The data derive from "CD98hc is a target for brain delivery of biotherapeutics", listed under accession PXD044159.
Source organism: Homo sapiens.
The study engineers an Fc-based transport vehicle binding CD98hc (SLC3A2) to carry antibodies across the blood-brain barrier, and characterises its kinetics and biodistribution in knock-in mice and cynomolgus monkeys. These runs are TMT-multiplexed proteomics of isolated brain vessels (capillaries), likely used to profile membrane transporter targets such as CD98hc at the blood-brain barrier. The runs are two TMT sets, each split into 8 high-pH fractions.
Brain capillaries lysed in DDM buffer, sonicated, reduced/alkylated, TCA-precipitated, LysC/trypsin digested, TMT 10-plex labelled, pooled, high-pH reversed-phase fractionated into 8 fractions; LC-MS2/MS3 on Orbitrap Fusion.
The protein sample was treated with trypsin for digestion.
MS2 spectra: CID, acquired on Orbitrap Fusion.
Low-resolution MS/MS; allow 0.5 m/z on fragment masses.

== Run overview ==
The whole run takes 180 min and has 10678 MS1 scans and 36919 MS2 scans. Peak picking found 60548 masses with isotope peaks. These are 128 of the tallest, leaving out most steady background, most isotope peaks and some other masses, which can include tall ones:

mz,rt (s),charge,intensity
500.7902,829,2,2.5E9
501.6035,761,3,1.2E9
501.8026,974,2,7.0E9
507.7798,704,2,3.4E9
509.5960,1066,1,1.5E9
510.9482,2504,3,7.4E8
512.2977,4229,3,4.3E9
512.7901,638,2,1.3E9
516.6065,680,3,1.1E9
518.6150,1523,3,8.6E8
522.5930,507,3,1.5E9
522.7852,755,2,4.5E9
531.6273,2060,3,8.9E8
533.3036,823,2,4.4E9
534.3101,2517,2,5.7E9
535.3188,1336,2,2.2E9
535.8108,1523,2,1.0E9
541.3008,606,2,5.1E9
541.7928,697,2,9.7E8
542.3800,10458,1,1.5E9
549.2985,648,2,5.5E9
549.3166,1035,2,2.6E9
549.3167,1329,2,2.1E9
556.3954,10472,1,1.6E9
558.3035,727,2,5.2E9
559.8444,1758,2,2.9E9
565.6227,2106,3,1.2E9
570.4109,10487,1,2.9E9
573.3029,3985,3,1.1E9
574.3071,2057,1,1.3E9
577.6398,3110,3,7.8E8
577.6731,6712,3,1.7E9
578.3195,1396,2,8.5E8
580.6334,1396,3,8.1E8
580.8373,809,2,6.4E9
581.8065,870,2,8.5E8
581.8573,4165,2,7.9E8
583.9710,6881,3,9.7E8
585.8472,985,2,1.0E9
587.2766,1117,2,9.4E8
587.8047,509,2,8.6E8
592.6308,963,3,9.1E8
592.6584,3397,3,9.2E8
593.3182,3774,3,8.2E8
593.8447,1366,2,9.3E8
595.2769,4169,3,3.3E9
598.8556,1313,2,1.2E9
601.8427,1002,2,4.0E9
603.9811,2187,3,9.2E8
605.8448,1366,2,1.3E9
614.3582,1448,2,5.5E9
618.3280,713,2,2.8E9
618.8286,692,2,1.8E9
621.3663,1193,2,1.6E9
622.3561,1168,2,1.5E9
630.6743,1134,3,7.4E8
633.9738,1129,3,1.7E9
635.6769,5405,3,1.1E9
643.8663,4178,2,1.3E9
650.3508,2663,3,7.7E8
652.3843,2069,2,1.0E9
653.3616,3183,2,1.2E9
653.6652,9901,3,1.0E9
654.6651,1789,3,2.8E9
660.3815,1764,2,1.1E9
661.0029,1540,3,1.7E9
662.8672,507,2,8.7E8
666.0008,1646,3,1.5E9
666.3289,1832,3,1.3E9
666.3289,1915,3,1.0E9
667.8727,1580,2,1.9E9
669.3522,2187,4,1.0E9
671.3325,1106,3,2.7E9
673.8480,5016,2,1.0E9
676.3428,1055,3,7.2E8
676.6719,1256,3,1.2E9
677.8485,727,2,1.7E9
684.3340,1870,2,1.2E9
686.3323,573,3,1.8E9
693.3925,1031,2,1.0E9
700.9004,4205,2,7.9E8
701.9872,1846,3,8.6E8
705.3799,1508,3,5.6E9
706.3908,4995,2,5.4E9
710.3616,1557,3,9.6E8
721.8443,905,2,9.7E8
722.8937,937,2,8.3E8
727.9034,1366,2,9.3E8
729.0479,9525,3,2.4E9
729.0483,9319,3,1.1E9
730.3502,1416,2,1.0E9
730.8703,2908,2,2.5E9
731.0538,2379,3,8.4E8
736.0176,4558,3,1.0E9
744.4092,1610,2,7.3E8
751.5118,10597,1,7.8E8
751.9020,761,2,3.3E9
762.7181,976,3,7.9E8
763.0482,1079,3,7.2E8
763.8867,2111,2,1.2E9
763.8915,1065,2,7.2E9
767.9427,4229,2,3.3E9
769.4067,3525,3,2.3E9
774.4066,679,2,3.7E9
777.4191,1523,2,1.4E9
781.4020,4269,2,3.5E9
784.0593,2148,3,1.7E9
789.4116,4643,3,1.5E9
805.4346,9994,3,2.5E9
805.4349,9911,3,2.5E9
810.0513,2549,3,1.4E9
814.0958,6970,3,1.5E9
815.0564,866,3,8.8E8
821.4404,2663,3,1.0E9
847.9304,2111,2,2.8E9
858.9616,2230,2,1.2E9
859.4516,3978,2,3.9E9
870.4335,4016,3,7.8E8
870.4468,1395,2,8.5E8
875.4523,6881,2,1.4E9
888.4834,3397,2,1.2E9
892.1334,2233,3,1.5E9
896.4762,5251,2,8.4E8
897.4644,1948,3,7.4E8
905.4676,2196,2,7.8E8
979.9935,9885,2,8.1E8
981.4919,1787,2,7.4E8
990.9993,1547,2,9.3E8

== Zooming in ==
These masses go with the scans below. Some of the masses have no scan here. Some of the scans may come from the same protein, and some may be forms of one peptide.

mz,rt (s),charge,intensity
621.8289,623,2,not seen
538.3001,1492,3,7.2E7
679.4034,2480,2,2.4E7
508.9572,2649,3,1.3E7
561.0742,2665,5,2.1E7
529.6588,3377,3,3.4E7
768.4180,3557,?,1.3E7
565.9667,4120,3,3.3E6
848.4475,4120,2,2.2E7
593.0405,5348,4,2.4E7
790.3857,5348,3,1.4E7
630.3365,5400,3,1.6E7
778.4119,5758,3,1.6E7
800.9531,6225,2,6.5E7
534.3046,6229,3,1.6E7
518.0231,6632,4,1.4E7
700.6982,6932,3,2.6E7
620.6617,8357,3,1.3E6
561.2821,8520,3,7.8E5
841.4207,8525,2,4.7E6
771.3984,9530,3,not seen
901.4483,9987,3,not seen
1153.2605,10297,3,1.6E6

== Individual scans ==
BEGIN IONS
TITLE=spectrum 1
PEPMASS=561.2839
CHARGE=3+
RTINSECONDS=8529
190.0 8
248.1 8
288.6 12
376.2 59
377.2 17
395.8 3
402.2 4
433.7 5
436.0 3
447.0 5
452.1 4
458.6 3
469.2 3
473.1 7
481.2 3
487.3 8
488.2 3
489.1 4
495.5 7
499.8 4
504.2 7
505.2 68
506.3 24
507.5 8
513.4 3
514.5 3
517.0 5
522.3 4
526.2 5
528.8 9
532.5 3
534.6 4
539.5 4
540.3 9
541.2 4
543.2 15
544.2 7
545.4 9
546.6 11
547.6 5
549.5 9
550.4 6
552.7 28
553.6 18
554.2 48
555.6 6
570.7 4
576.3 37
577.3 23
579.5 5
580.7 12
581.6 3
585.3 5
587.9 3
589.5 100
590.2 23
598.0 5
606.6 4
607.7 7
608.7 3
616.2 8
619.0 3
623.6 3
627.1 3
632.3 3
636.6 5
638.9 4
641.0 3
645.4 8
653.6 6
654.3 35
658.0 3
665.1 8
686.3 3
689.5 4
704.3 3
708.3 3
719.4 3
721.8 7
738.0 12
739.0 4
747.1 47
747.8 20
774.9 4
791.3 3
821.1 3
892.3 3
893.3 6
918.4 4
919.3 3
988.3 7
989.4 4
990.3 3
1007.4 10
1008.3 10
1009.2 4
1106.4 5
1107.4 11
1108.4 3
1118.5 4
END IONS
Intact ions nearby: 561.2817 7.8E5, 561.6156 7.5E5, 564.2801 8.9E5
Best hit: [Acetyl]-M[Oxidation]DFQQLADVAEK[TMT6plex] (99%)
Source protein: Maturin (MTURN, Q8N3F0)
Peak annotations: 190.0 -> b1+, 288.6 -> y3++, 376.2 -> y1+, 377.2 -> y1+ M+1, 452.1 -> b3+, 505.2 -> y2+, 506.3 -> y2+ M+1, 543.2 -> y8-NH3++ or y8-H2O++, 554.2 -> b9++, 576.3 -> y3+, 580.7 -> b10-H2O++ or b10-NH3++, 589.5 -> b10++, 689.5 -> y10++, 708.3 -> b5+, 738.0 -> y11-H2O++, 747.1 -> y11++, 892.3 -> b7+, 1007.4 -> b8+, 1106.4 -> b9+

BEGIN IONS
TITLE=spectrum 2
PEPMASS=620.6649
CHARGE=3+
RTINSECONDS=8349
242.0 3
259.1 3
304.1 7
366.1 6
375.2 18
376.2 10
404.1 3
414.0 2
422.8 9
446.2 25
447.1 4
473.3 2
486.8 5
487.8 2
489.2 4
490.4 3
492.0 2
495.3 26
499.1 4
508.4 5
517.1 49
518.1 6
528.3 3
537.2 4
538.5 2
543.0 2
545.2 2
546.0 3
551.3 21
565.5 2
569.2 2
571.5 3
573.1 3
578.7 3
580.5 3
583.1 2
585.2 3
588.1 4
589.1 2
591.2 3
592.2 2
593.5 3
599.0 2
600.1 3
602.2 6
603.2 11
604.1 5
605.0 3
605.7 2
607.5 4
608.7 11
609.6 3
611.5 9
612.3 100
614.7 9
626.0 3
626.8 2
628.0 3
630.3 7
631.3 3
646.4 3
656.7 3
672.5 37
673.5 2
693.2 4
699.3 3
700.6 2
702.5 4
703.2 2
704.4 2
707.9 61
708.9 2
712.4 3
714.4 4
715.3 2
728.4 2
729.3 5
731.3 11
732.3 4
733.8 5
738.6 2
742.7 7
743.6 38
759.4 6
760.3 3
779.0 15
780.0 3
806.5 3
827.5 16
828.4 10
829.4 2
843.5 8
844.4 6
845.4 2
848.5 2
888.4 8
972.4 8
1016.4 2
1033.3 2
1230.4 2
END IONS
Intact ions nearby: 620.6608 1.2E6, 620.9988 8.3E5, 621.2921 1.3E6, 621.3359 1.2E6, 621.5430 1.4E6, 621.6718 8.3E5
Best hit: [TMT6plex]-EMIQLQEELAAAER (99%)
Source protein: Myosin-9 (MYH9, P35579)
Peak annotations: 304.1 -> y2+, 375.2 -> y3+, 422.8 -> b5++, 446.2 -> y4+, 447.1 -> y4+ M+1, 517.1 -> y5+, 518.1 -> y5+ M+1, 551.3 -> b7++, 603.2 -> b3+, 604.1 -> b3+ M+1, 612.3 -> y6-H2O+, 614.7 -> precursor-H2O+++, 630.3 -> y6+, 631.3 -> y6+ M+1, 672.5 -> b9++, 707.9 -> b10++, 731.3 -> b4+, 732.3 -> b4+ M+1, 743.6 -> b11++, 759.4 -> y7+, 760.3 -> y7+ M+1, 779.0 -> b12++, 827.5 -> b5-NH3+, 828.4 -> b5-NH3+ M+1, 888.4 -> y8+, 972.4 -> b6+, 1016.4 -> y9+

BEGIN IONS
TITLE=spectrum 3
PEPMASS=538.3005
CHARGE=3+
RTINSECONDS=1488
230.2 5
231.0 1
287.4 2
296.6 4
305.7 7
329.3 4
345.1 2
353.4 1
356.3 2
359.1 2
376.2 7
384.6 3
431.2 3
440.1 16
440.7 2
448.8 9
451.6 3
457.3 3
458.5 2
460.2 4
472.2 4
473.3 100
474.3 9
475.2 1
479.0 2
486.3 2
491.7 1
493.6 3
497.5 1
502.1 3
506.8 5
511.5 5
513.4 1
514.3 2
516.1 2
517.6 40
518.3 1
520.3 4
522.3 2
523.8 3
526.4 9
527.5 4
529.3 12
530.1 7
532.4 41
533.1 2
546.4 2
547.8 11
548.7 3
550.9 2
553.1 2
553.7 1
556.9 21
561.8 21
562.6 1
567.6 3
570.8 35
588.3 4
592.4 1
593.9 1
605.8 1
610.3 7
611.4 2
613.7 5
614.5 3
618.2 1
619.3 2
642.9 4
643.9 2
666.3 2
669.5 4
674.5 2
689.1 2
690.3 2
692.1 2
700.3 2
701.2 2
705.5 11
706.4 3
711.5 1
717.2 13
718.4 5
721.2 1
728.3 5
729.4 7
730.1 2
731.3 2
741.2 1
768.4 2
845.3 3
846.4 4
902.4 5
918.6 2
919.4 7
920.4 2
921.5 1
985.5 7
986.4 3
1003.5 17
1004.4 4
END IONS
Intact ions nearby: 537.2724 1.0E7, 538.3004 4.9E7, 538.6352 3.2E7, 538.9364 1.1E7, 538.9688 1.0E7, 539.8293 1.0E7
Best hit: [TMT6plex]-VMQEQGTHPK[TMT6plex] (99%)
Source protein: Myosin-9 (MYH9, P35579)
Peak annotations: 329.3 -> b1+, 376.2 -> y1+, 384.6 -> y5++, 448.8 -> y6++, 451.6 -> b6++, 460.2 -> b2+, 473.3 -> y2+, 474.3 -> y2+ M+1, 532.4 -> precursor-H2O+++, 561.8 -> b8-H2O++, 570.8 -> b8++, 588.3 -> b3+, 610.3 -> y3+, 611.4 -> y3+ M+1, 642.9 -> y9++, 700.3 -> b4-NH3+, 717.2 -> b4+, 718.4 -> b4+ M+1, 768.4 -> y5+, 845.3 -> b5+, 902.4 -> b6+, 985.5 -> b7-H2O+, 986.4 -> b7-H2O+ M+1, 1003.5 -> b7+, 1004.4 -> b7+ M+1

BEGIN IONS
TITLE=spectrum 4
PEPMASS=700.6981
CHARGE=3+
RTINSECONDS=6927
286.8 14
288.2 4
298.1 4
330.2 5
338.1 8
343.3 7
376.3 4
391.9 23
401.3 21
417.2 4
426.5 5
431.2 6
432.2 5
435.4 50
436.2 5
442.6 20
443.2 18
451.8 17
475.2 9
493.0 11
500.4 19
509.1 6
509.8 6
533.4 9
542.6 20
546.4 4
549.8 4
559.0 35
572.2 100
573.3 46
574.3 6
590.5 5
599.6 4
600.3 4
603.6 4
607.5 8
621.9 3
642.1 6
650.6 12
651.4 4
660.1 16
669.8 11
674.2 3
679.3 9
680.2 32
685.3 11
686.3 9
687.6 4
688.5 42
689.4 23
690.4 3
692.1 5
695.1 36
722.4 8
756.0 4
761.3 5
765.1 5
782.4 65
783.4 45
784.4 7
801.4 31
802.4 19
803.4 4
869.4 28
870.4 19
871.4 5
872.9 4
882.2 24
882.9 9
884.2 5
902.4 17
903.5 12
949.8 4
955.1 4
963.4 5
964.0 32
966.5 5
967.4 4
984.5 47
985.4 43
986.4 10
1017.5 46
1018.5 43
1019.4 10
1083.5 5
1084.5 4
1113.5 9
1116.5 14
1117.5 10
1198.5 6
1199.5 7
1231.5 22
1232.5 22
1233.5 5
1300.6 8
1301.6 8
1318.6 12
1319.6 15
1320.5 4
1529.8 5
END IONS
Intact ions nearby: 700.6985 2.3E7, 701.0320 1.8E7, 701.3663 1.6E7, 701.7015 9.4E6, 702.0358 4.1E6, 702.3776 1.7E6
Best hit: [TMT6plex]-ISEELTDVDSPLPHYR (99%)
Source protein: Ermin (ERMN, Q8TAM6)
Peak annotations: 286.8 -> y4++, 338.1 -> y2+, 391.9 -> y6++, 401.3 -> b5++, 435.4 -> y7++, 451.8 -> b6++, 475.2 -> y3+, 493.0 -> y8++, 533.4 -> y9-H2O++, 542.6 -> y9++, 549.8 -> b8-H2O++, 559.0 -> b8++, 572.2 -> y4+, 573.3 -> y4+ M+1, 650.6 -> y11++ or b10-H2O++, 660.1 -> b10++, 685.3 -> y5+, 688.5 -> b4+, 689.4 -> b4+ M+1, 756.0 -> b12-H2O++, 782.4 -> y6+, 801.4 -> b5+, 802.4 -> b5+ M+1, 869.4 -> y7+, 870.4 -> y7+ M+1, 882.2 -> b14++, 902.4 -> b6+, 903.5 -> b6+ M+1, 963.4 -> b15++, 984.5 -> y8+, 1017.5 -> b7+, 1083.5 -> y9+, 1084.5 -> y9+ M+1, 1116.5 -> b8+, 1117.5 -> b8+ M+1, 1198.5 -> y10+, 1231.5 -> b9+, 1300.6 -> b10-H2O+, 1318.6 -> b10+

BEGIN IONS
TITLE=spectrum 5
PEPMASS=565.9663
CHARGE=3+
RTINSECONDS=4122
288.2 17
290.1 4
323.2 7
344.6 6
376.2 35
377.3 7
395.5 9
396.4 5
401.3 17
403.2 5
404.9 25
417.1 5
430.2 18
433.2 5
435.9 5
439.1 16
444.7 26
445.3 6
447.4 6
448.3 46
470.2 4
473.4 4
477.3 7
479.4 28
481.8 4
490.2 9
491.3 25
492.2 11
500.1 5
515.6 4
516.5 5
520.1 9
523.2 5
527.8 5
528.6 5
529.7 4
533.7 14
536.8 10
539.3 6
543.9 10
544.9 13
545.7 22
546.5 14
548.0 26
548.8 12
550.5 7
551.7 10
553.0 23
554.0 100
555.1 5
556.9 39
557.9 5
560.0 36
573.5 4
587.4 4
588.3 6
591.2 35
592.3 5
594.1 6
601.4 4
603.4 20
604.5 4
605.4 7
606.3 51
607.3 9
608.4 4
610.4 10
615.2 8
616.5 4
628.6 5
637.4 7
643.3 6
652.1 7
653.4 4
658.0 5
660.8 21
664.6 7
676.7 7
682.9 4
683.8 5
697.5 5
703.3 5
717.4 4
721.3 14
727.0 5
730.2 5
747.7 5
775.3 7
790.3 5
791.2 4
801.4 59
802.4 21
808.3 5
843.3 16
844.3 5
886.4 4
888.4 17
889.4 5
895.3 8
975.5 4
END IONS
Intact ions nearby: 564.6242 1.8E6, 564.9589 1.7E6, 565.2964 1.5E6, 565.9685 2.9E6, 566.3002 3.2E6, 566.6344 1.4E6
Best hit: [TMT6plex]-PYTPISSDDDK[TMT6plex] (99%)
Source protein: NADH-cytochrome b5 reductase 3 (CYB5R3, P00387)
Peak annotations: 376.2 -> y1+, 377.3 -> y1+ M+1, 401.3 -> b5++, 404.9 -> y5++, 444.7 -> b6++, 448.3 -> y6++, 479.4 -> b7-H2O++, 490.2 -> b2+, 491.3 -> y2+, 492.2 -> y2+ M+1, 536.8 -> b8-H2O++, 545.7 -> b8++, 560.0 -> precursor-H2O+++, 591.2 -> b3+, 592.3 -> b3+ M+1, 603.4 -> b9++, 606.3 -> y3+, 607.3 -> y3+ M+1, 660.8 -> b10++, 703.3 -> y4-H2O+, 721.3 -> y4+, 801.4 -> b5+, 802.4 -> b5+ M+1, 808.3 -> y5+, 888.4 -> b6+, 889.4 -> b6+ M+1, 895.3 -> y6+, 975.5 -> b7+

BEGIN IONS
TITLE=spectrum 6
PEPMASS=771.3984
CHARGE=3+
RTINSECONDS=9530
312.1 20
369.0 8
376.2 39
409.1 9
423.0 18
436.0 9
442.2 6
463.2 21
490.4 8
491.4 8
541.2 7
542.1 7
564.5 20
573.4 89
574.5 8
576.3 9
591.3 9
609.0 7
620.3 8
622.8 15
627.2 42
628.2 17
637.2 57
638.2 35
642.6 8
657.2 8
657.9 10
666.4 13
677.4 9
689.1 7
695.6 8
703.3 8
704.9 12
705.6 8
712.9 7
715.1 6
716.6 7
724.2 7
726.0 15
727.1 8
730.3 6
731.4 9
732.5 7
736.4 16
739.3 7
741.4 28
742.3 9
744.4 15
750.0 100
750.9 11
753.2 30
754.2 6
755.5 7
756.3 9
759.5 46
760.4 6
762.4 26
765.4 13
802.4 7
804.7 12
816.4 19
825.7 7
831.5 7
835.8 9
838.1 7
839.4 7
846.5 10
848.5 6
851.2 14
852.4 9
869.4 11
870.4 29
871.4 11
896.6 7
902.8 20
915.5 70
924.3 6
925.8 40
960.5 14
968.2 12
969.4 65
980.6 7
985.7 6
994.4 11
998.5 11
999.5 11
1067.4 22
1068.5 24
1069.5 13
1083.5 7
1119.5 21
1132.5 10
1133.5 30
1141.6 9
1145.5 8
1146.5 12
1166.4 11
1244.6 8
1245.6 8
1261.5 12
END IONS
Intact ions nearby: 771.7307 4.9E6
Best hit: [TMT6plex]-IVGELEQM[Oxidation]VSEDVPLDHR at M+1 (90%)
Source protein: Vigilin (HDLBP, Q00341)
Peak annotations: 312.1 -> y2+, 409.1 -> y3-H2O+, 442.2 -> b2+, 573.4 -> b8++, 620.3 -> y5-NH3+, 622.8 -> b9++, 637.2 -> y5+, 666.4 -> b10++, 736.4 -> y6+, 741.4 -> b5+, 742.3 -> b5+ M+1, 870.4 -> b6+, 871.4 -> b6+ M+1, 998.5 -> b7+, 1067.4 -> y9+, 1145.5 -> b8+, 1166.4 -> y10+, 1244.6 -> b9+, 1245.6 -> b9+ M+1

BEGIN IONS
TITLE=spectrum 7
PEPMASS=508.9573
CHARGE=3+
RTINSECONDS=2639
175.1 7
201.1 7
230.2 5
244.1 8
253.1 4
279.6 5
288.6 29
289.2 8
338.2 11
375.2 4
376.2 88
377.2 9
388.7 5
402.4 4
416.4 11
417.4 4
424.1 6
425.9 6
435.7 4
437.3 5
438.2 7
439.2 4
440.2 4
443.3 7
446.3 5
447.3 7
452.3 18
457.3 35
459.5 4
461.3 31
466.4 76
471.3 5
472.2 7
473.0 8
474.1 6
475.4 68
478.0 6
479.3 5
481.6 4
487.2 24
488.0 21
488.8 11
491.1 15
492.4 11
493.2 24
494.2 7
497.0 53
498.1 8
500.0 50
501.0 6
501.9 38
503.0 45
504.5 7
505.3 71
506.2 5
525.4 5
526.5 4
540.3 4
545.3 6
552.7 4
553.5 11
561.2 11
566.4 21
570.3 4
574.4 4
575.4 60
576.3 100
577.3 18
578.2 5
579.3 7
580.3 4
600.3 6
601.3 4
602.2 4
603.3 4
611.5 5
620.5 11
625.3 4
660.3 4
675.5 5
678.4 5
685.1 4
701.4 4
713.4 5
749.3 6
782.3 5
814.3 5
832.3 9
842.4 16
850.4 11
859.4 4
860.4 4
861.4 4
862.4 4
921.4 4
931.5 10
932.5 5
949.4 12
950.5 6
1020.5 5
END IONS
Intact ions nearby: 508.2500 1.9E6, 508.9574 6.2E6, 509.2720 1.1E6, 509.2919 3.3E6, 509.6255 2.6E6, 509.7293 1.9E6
Best hit: [TMT6plex]-EESSSISSLK[TMT6plex] (40%)
Source protein: TATA element modulatory factor (TMF1, P82094), if the peptide is right
Peak annotations: 376.2 -> y1+, 377.2 -> y1+ M+1, 466.4 -> b7-H2O++, 475.4 -> b7++, 503.0 -> precursor-H2O+++, 566.4 -> b9-H2O++, 575.4 -> b9++ or b3+, 576.3 -> y3+, 577.3 -> y3+ M+1, 749.3 -> b5+, 931.5 -> b7-H2O+, 932.5 -> b7-H2O+ M+1, 949.4 -> b7+

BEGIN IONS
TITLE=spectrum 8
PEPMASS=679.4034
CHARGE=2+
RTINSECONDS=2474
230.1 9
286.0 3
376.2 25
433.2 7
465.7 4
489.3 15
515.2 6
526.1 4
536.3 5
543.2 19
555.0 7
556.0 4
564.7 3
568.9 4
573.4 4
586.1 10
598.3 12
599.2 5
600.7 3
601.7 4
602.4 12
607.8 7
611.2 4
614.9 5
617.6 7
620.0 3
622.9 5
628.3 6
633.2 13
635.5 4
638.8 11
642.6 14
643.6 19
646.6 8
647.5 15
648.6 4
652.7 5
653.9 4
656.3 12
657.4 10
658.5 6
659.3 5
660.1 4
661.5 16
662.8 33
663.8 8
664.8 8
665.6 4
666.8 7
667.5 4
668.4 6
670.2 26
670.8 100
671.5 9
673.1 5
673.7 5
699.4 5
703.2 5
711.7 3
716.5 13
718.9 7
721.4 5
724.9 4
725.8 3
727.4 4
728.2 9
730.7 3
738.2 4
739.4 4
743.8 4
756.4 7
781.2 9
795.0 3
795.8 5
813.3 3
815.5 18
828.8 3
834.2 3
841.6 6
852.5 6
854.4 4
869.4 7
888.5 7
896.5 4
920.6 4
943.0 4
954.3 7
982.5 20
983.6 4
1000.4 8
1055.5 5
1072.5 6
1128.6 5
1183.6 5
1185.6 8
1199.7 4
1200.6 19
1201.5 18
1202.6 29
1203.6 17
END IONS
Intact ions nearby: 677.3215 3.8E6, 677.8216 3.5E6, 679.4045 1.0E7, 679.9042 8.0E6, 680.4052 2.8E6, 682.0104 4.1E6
Best hit: REQEVNILK[TMT6plex] (99%)
Source protein: Myosin-9 (MYH9, P35579)
Peak annotations: 286.0 -> b2+, 376.2 -> y1+, 489.3 -> y2+, 515.2 -> a4+, 543.2 -> b4+, 602.4 -> y3+, 670.2 -> precursor-H2O++, 699.4 -> y4-NH3+, 716.5 -> y4+, 739.4 -> b6-NH3+, 756.4 -> b6+, 815.5 -> y5+, 869.4 -> b7+, 982.5 -> b8+, 983.6 -> b8+ M+1, 1072.5 -> y7+

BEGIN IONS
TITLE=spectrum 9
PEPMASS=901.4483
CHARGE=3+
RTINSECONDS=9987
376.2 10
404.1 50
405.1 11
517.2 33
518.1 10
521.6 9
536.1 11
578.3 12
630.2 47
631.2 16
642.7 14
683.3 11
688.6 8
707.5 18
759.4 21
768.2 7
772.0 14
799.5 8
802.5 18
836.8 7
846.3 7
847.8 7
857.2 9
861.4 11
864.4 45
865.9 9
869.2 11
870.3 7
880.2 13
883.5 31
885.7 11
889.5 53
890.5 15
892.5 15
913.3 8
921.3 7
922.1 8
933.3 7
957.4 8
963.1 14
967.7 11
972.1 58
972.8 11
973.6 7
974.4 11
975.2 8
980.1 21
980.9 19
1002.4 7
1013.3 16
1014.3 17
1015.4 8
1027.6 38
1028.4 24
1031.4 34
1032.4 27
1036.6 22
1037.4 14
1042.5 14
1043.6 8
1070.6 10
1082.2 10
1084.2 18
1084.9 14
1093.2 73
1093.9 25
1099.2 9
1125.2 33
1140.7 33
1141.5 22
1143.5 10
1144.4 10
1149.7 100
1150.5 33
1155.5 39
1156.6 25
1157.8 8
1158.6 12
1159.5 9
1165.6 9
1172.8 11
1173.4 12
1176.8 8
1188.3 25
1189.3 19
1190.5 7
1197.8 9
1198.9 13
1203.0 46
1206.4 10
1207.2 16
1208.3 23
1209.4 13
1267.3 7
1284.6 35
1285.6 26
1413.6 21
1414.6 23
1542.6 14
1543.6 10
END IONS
Best hit: [TMT6plex]-IAQLEEELEEEQGNTELINDR at M+1 (85%)
Source protein: Myosin-9 (MYH9, P35579)
Peak annotations: 404.1 -> y3+, 405.1 -> y3+ M+1, 517.2 -> y4+, 518.1 -> y4+ M+1, 630.2 -> y5+, 631.2 -> y5+ M+1, 707.5 -> b10++, 759.4 -> y6+, 772.0 -> b11++, 864.4 -> b13++, 921.3 -> b14++, 957.4 -> y8-NH3+, 963.1 -> b15-H2O++, 972.1 -> b15++, 974.4 -> y8+, 975.2 -> y8+ M+1, 1027.6 -> b16-H2O++, 1031.4 -> y9+, 1032.4 -> y9+ M+1, 1036.6 -> b16++, 1042.5 -> b7+, 1043.6 -> b7+ M+1, 1093.2 -> b17++, 1140.7 -> b18-H2O++, 1149.7 -> b18++, 1155.5 -> b8+, 1156.6 -> b8+ M+1, 1284.6 -> b9+, 1285.6 -> b9+ M+1, 1413.6 -> b10+, 1414.6 -> b10+ M+1

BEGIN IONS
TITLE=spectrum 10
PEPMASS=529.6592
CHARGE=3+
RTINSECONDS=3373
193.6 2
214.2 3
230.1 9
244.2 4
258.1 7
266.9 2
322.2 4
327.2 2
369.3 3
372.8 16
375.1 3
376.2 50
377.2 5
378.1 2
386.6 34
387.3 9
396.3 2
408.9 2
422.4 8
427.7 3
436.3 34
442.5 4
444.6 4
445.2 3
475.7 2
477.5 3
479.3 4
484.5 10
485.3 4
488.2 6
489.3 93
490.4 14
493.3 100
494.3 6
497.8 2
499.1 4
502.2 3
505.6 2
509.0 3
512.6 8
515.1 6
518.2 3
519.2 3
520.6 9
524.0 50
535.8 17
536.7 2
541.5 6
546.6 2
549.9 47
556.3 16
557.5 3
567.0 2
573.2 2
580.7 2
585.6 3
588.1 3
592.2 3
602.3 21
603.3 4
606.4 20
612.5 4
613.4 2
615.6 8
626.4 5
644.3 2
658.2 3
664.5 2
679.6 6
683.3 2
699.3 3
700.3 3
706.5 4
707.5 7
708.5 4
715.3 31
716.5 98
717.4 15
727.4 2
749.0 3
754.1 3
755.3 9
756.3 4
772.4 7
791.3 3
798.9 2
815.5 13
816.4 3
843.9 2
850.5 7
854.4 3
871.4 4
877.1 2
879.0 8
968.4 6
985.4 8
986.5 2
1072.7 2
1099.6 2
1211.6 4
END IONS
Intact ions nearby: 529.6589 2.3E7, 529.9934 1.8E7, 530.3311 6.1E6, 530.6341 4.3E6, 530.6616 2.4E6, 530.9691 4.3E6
Compared with scan 8, this peptide measures about 229.16 Da heavier. The peaks in common include scan 8's y1+, y2+, y3+, y4+, y5+ and y7+. Moved by the same mass: scan 8's b4+ to 772.4, b6+ to 985.4, b8+ to 1211.6.
Best hit: [TMT6plex]-REQEVNILK[TMT6plex] (99%)
Source protein: Myosin-9 (MYH9, P35579)
Peak annotations: 376.2 -> y1+, 377.2 -> y1+ M+1, 386.6 -> b4++, 436.3 -> b5++, 484.5 -> b6-H2O++ or b6-NH3++, 489.3 -> y2+, 490.4 -> y2+ M+1, 493.3 -> b6++, 524.0 -> precursor-H2O+++, 549.9 -> b7++, 602.3 -> y3+, 603.3 -> y3+ M+1, 606.4 -> b8++, 716.5 -> y4+, 717.4 -> y4+ M+1, 755.3 -> b4-NH3+, 756.3 -> b4-NH3+ M+1, 772.4 -> b4+, 815.5 -> y5+, 816.4 -> y5+ M+1, 871.4 -> b5+, 985.4 -> b6+, 986.5 -> b6+ M+1, 1072.7 -> y7+, 1211.6 -> b8+

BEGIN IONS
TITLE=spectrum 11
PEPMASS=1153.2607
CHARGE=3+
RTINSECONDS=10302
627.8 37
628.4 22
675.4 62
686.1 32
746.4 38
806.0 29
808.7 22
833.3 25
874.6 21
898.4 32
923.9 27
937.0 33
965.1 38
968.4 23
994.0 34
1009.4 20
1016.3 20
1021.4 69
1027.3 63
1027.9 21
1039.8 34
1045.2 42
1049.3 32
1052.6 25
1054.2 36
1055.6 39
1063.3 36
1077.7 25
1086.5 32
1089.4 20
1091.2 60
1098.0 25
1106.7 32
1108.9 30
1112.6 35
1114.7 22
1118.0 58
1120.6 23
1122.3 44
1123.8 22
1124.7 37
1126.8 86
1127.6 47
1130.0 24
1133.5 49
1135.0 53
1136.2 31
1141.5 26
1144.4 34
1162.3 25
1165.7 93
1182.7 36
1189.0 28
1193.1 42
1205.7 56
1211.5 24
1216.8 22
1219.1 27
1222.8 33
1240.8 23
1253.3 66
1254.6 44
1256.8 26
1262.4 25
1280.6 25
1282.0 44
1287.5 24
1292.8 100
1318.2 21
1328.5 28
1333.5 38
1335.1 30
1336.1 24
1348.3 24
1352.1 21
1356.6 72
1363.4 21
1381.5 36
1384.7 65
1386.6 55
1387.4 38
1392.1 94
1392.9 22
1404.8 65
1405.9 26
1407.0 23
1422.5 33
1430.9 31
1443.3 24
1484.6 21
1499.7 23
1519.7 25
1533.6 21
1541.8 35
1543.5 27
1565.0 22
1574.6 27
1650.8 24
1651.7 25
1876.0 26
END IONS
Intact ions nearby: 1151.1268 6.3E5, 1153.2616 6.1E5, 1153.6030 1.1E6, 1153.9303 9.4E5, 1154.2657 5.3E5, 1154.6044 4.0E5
Best hit: [TMT6plex]-ANRDPDAGIDEAQVEQDAQALFQAGELK[TMT6plex] (99%)
Source protein: Annexin A5 (ANXA5, P08758)
Peak annotations: 627.8 -> b10++, 675.4 -> y4+, 746.4 -> y5+, 874.6 -> y6+, 898.4 -> b6+, 1027.3 -> b17++, 1063.3 -> b18++, 1205.7 -> y9+, 1216.8 -> y20++, 1219.1 -> b21++, 1254.6 -> b10+, 1280.6 -> y22++, 1292.8 -> b22++, 1356.6 -> b23++, 1386.6 -> y24++, 1392.1 -> b24++, 1404.8 -> y11+, 1405.9 -> y11+ M+1, 1519.7 -> y12+, 1541.8 -> b27++, 1876.0 -> y15+

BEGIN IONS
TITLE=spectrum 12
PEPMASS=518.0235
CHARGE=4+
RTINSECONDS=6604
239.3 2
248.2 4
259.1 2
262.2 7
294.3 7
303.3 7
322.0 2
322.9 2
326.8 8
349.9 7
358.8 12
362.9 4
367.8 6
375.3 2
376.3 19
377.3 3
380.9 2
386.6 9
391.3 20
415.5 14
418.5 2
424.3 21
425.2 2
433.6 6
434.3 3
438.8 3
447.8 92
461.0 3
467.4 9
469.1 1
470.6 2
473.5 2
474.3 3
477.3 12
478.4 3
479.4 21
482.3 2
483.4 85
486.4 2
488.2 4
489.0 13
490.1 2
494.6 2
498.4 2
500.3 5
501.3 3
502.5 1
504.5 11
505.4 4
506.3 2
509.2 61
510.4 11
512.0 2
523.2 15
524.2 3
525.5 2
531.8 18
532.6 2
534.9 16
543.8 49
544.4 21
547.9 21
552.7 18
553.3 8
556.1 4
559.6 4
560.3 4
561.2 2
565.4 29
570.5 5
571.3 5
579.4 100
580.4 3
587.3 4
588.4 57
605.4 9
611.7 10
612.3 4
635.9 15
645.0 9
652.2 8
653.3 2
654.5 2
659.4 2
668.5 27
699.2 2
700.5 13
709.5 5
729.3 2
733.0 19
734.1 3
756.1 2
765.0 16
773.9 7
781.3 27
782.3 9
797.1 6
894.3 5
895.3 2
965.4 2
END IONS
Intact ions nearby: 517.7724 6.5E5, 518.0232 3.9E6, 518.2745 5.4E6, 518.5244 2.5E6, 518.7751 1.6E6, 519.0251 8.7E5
Best hit: HSQAVEELAEQLEQTK[TMT6plex] (99%)
Source protein: Myosin-9 (MYH9, P35579)
Peak annotations: 376.3 -> y1+, 377.3 -> y1+ M+1, 391.3 -> b7++, 424.3 -> b4+ or y5++, 447.8 -> b8++, 477.3 -> y2+, 478.4 -> y2+ M+1, 483.4 -> b9++, 523.2 -> b5+, 524.2 -> b5+ M+1, 547.9 -> b10++, 579.4 -> y8-H2O++, 587.3 -> y3-H2O+, 588.4 -> y8++, 605.4 -> y3+, 611.7 -> b11++, 645.0 -> y9++, 652.2 -> b6+, 653.3 -> b6+ M+1, 668.5 -> b12++, 709.5 -> y10++, 733.0 -> b13++, 773.9 -> y11++, 781.3 -> b7+, 782.3 -> b7+ M+1, 797.1 -> b14++, 894.3 -> b8+, 895.3 -> b8+ M+1

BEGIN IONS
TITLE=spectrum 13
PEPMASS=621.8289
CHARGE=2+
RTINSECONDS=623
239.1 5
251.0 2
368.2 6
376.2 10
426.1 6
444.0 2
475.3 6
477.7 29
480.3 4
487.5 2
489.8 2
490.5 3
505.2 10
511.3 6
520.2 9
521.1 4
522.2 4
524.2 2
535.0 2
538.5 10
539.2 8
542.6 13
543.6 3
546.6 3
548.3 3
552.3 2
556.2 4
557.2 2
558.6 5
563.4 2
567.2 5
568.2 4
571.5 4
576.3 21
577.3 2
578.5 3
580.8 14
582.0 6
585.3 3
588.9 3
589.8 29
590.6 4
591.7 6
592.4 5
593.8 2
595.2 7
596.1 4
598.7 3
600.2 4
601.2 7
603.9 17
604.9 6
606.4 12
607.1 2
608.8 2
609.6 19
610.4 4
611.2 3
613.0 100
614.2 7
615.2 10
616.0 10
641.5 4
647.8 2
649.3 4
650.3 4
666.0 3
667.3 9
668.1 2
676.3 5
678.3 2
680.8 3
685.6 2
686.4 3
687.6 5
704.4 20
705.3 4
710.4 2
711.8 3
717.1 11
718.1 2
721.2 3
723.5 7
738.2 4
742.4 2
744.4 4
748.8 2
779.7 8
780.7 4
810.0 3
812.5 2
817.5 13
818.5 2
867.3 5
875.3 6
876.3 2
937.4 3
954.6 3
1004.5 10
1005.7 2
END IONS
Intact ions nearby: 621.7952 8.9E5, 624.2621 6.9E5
Best hit: C[Carbamidomethyl]QHLQAEK[TMT6plex] (99%)
Source protein: Myosin-9 (MYH9, P35579)
Peak annotations: 376.2 -> y1+, 426.1 -> b3+, 477.7 -> y6++, 505.2 -> y2+, 539.2 -> b4+, 576.3 -> y3+, 577.3 -> y3+ M+1, 613.0 -> precursor-H2O++, 649.3 -> b5-H2O+, 667.3 -> b5+, 668.1 -> b5+ M+1, 686.4 -> y4-H2O+, 704.4 -> y4+, 705.3 -> y4+ M+1, 721.2 -> b6-NH3+, 738.2 -> b6+, 817.5 -> y5+, 818.5 -> y5+ M+1, 867.3 -> b7+, 954.6 -> y6+

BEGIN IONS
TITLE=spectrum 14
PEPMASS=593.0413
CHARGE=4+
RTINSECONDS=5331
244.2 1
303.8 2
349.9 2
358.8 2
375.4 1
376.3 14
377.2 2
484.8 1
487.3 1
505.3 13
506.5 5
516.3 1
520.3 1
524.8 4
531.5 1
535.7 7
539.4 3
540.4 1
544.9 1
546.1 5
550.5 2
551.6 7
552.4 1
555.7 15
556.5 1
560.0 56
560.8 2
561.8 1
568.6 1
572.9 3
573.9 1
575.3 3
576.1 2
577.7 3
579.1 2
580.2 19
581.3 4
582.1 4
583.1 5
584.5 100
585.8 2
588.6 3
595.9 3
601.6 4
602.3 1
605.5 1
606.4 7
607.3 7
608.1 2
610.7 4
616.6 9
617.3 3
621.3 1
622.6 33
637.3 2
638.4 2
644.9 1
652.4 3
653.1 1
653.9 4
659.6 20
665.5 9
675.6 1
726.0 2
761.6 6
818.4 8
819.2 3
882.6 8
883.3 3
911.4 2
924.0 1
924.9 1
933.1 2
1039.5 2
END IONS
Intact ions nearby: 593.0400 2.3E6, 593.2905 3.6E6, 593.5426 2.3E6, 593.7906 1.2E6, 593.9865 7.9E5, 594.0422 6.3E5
Best hit: DPDDHTVC[Carbamidomethyl]HLLFANQTEK[TMT6plex] (99%)
Source protein: NADH-cytochrome b5 reductase 3 (CYB5R3, P00387)
Peak annotations: 376.3 -> y1+, 377.2 -> y1+ M+1, 505.3 -> y2+, 506.5 -> y2+ M+1, 539.4 -> b9++, 580.2 -> b5+, 581.3 -> b5+ M+1, 595.9 -> b10++, 606.4 -> y3+, 622.6 -> b16+++, 652.4 -> b11++, 659.6 -> b17-H2O+++, 665.5 -> b17+++, 726.0 -> b12++, 761.6 -> b13++, 818.4 -> b14++, 882.6 -> b15++

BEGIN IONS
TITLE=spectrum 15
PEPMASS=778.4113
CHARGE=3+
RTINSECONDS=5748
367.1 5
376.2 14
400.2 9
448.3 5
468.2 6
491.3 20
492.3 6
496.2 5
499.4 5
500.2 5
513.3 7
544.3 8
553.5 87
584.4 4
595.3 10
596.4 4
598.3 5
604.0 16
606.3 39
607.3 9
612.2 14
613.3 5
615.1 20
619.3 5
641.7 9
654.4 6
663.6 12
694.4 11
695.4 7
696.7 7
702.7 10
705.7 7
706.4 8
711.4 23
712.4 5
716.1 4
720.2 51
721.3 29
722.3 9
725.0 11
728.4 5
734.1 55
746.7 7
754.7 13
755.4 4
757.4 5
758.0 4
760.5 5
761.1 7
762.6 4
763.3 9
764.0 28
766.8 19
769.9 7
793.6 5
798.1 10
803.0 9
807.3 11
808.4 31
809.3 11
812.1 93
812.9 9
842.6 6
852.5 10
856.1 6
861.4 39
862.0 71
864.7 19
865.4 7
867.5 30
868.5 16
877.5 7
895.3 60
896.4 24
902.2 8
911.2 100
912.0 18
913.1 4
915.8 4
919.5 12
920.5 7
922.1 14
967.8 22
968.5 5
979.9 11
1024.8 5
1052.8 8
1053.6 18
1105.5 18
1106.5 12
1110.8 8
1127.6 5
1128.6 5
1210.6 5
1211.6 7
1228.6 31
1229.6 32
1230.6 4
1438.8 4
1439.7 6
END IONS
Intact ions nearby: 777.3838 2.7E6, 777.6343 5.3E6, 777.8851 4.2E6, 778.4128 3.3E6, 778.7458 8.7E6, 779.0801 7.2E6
Compared with scan 5, this peptide measures about 637.34 Da heavier. Recurring here: that scan's y1+, y2+, y3+, y5+ and y6+. Moved by the same mass, divided by the ion's charge: that scan's b2+ to 1127.6 (b10+ here), b3+ to 1228.6 (b11+ here), b5+ to 1438.8 (b13+ here), b5++ to 720.2 (b13++ here), b6++ to 763.3 (b14++ here).
Best hit: IDGNLVVRPYTPISSDDDK[TMT6plex] (99%)
Source protein: NADH-cytochrome b5 reductase 3 (CYB5R3, P00387)
Peak annotations: 376.2 -> y1+, 400.2 -> b4+, 491.3 -> y2+, 492.3 -> y2+ M+1, 496.2 -> b5-NH3+, 513.3 -> b5+, 553.5 -> y8++, 604.0 -> y9++, 606.3 -> y3+, 607.3 -> y3+ M+1, 612.2 -> b6+, 613.3 -> b6+ M+1, 615.1 -> b11++, 663.6 -> b12++, 694.4 -> b7-NH3+, 695.4 -> b7-NH3+ M+1, 711.4 -> b7+, 712.4 -> b7+ M+1, 720.2 -> b13++, 725.0 -> y11-H2O++, 734.1 -> y11++, 763.3 -> b14++, 798.1 -> b15-H2O++, 803.0 -> y12-H2O++, 807.3 -> b15++, 808.4 -> y5+, 809.3 -> y5+ M+1, 812.1 -> y12++, 852.5 -> y13-H2O++, 861.4 -> y13++, 864.7 -> b16++, 867.5 -> b8+, 868.5 -> b8+ M+1, 877.5 -> y6-H2O+, 895.3 -> y6+, 896.4 -> y6+ M+1, 902.2 -> y14-H2O++, 911.2 -> y14++, 922.1 -> b17++, 967.8 -> y15++, 979.9 -> b18++, 1105.5 -> y8+, 1106.5 -> y8+ M+1, 1127.6 -> b10+, 1211.6 -> b11-NH3+, 1228.6 -> b11+, 1438.8 -> b13+

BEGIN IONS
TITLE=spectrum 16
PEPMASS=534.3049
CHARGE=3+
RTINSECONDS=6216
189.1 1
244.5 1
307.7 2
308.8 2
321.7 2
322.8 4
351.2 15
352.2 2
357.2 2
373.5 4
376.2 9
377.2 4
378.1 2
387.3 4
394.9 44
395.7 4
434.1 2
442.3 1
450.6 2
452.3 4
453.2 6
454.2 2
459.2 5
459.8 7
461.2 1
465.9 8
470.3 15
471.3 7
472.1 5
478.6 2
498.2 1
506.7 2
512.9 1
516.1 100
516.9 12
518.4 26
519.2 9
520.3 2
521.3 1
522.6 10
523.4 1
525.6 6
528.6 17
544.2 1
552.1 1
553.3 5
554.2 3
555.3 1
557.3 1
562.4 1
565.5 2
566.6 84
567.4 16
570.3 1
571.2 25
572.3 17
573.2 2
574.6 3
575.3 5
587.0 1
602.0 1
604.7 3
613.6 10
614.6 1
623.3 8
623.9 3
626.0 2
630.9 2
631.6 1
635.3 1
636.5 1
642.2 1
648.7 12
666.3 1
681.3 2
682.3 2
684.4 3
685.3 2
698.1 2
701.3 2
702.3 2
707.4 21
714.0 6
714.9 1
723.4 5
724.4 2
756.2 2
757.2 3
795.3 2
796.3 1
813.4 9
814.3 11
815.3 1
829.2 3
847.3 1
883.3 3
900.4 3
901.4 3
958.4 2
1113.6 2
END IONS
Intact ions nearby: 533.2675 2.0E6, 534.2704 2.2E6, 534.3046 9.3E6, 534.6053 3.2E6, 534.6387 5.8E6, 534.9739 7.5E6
Best hit: STPAITLESPDIK[TMT6plex] (99%)
Source protein: NADH-cytochrome b5 reductase 3 (CYB5R3, P00387)
Peak annotations: 351.2 -> y4++, 357.2 -> b4+, 376.2 -> y1+, 394.9 -> y5++, 452.3 -> b5-H2O+, 459.2 -> y6++, 470.3 -> b5+, 516.1 -> y7++, 528.6 -> precursor-H2O+++, 553.3 -> b6-H2O+, 566.6 -> y8++, 571.2 -> b6+, 613.6 -> b12++, 701.3 -> y4+, 707.4 -> y11++, 813.4 -> b8+, 900.4 -> b9+

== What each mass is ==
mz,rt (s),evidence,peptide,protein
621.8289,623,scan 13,C[Carbamidomethyl]QHLQAEK[TMT6plex],MYH9
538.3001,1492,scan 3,[TMT6plex]-VMQEQGTHPK[TMT6plex],MYH9
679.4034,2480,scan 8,REQEVNILK[TMT6plex],MYH9
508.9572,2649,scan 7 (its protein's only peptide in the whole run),[TMT6plex]-EESSSISSLK[TMT6plex] (only a guess),"TMF1, if the peptide is right (rests on one peptide)"
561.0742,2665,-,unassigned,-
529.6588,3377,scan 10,[TMT6plex]-REQEVNILK[TMT6plex],MYH9
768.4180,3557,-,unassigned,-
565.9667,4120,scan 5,[TMT6plex]-PYTPISSDDDK[TMT6plex],CYB5R3
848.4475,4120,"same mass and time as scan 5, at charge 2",[TMT6plex]-PYTPISSDDDK[TMT6plex],CYB5R3
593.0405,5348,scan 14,DPDDHTVC[Carbamidomethyl]HLLFANQTEK[TMT6plex],CYB5R3
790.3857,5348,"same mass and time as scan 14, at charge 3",DPDDHTVC[Carbamidomethyl]HLLFANQTEK[TMT6plex],CYB5R3
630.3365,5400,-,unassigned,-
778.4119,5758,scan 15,IDGNLVVRPYTPISSDDDK[TMT6plex],CYB5R3
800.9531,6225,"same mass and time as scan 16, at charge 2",STPAITLESPDIK[TMT6plex],CYB5R3
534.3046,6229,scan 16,STPAITLESPDIK[TMT6plex],CYB5R3
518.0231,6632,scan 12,HSQAVEELAEQLEQTK[TMT6plex],MYH9
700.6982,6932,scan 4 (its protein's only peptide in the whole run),[TMT6plex]-ISEELTDVDSPLPHYR,ERMN (rests on one peptide)
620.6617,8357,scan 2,[TMT6plex]-EMIQLQEELAAAER,MYH9
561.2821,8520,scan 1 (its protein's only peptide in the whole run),[Acetyl]-M[Oxidation]DFQQLADVAEK[TMT6plex],MTURN (rests on one peptide)
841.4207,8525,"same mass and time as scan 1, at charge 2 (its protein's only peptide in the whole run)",[Acetyl]-M[Oxidation]DFQQLADVAEK[TMT6plex],MTURN (rests on one peptide)
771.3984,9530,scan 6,[TMT6plex]-IVGELEQM[Oxidation]VSEDVPLDHR at M+1,HDLBP
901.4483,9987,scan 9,[TMT6plex]-IAQLEEELEEEQGNTELINDR at M+1,MYH9
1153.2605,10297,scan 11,[TMT6plex]-ANRDPDAGIDEAQVEQDAQALFQAGELK[TMT6plex],ANXA5

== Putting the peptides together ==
- Scans 2, 3, 8, 9, 10, 12 and 13: 6 peptides of Myosin-9 (MYH9, P35579). These scans cover residues 546-555, 931-938, 1165-1173, 1194-1209, 1681-1694 and 1731-1751 of its 1960 residues.
- Scans 5, 14, 15 and 16: 4 peptides of NADH-cytochrome b5 reductase 3 (CYB5R3, P00387). These scans cover residues 30-42, 85-103 and 197-214 of its 301 residues.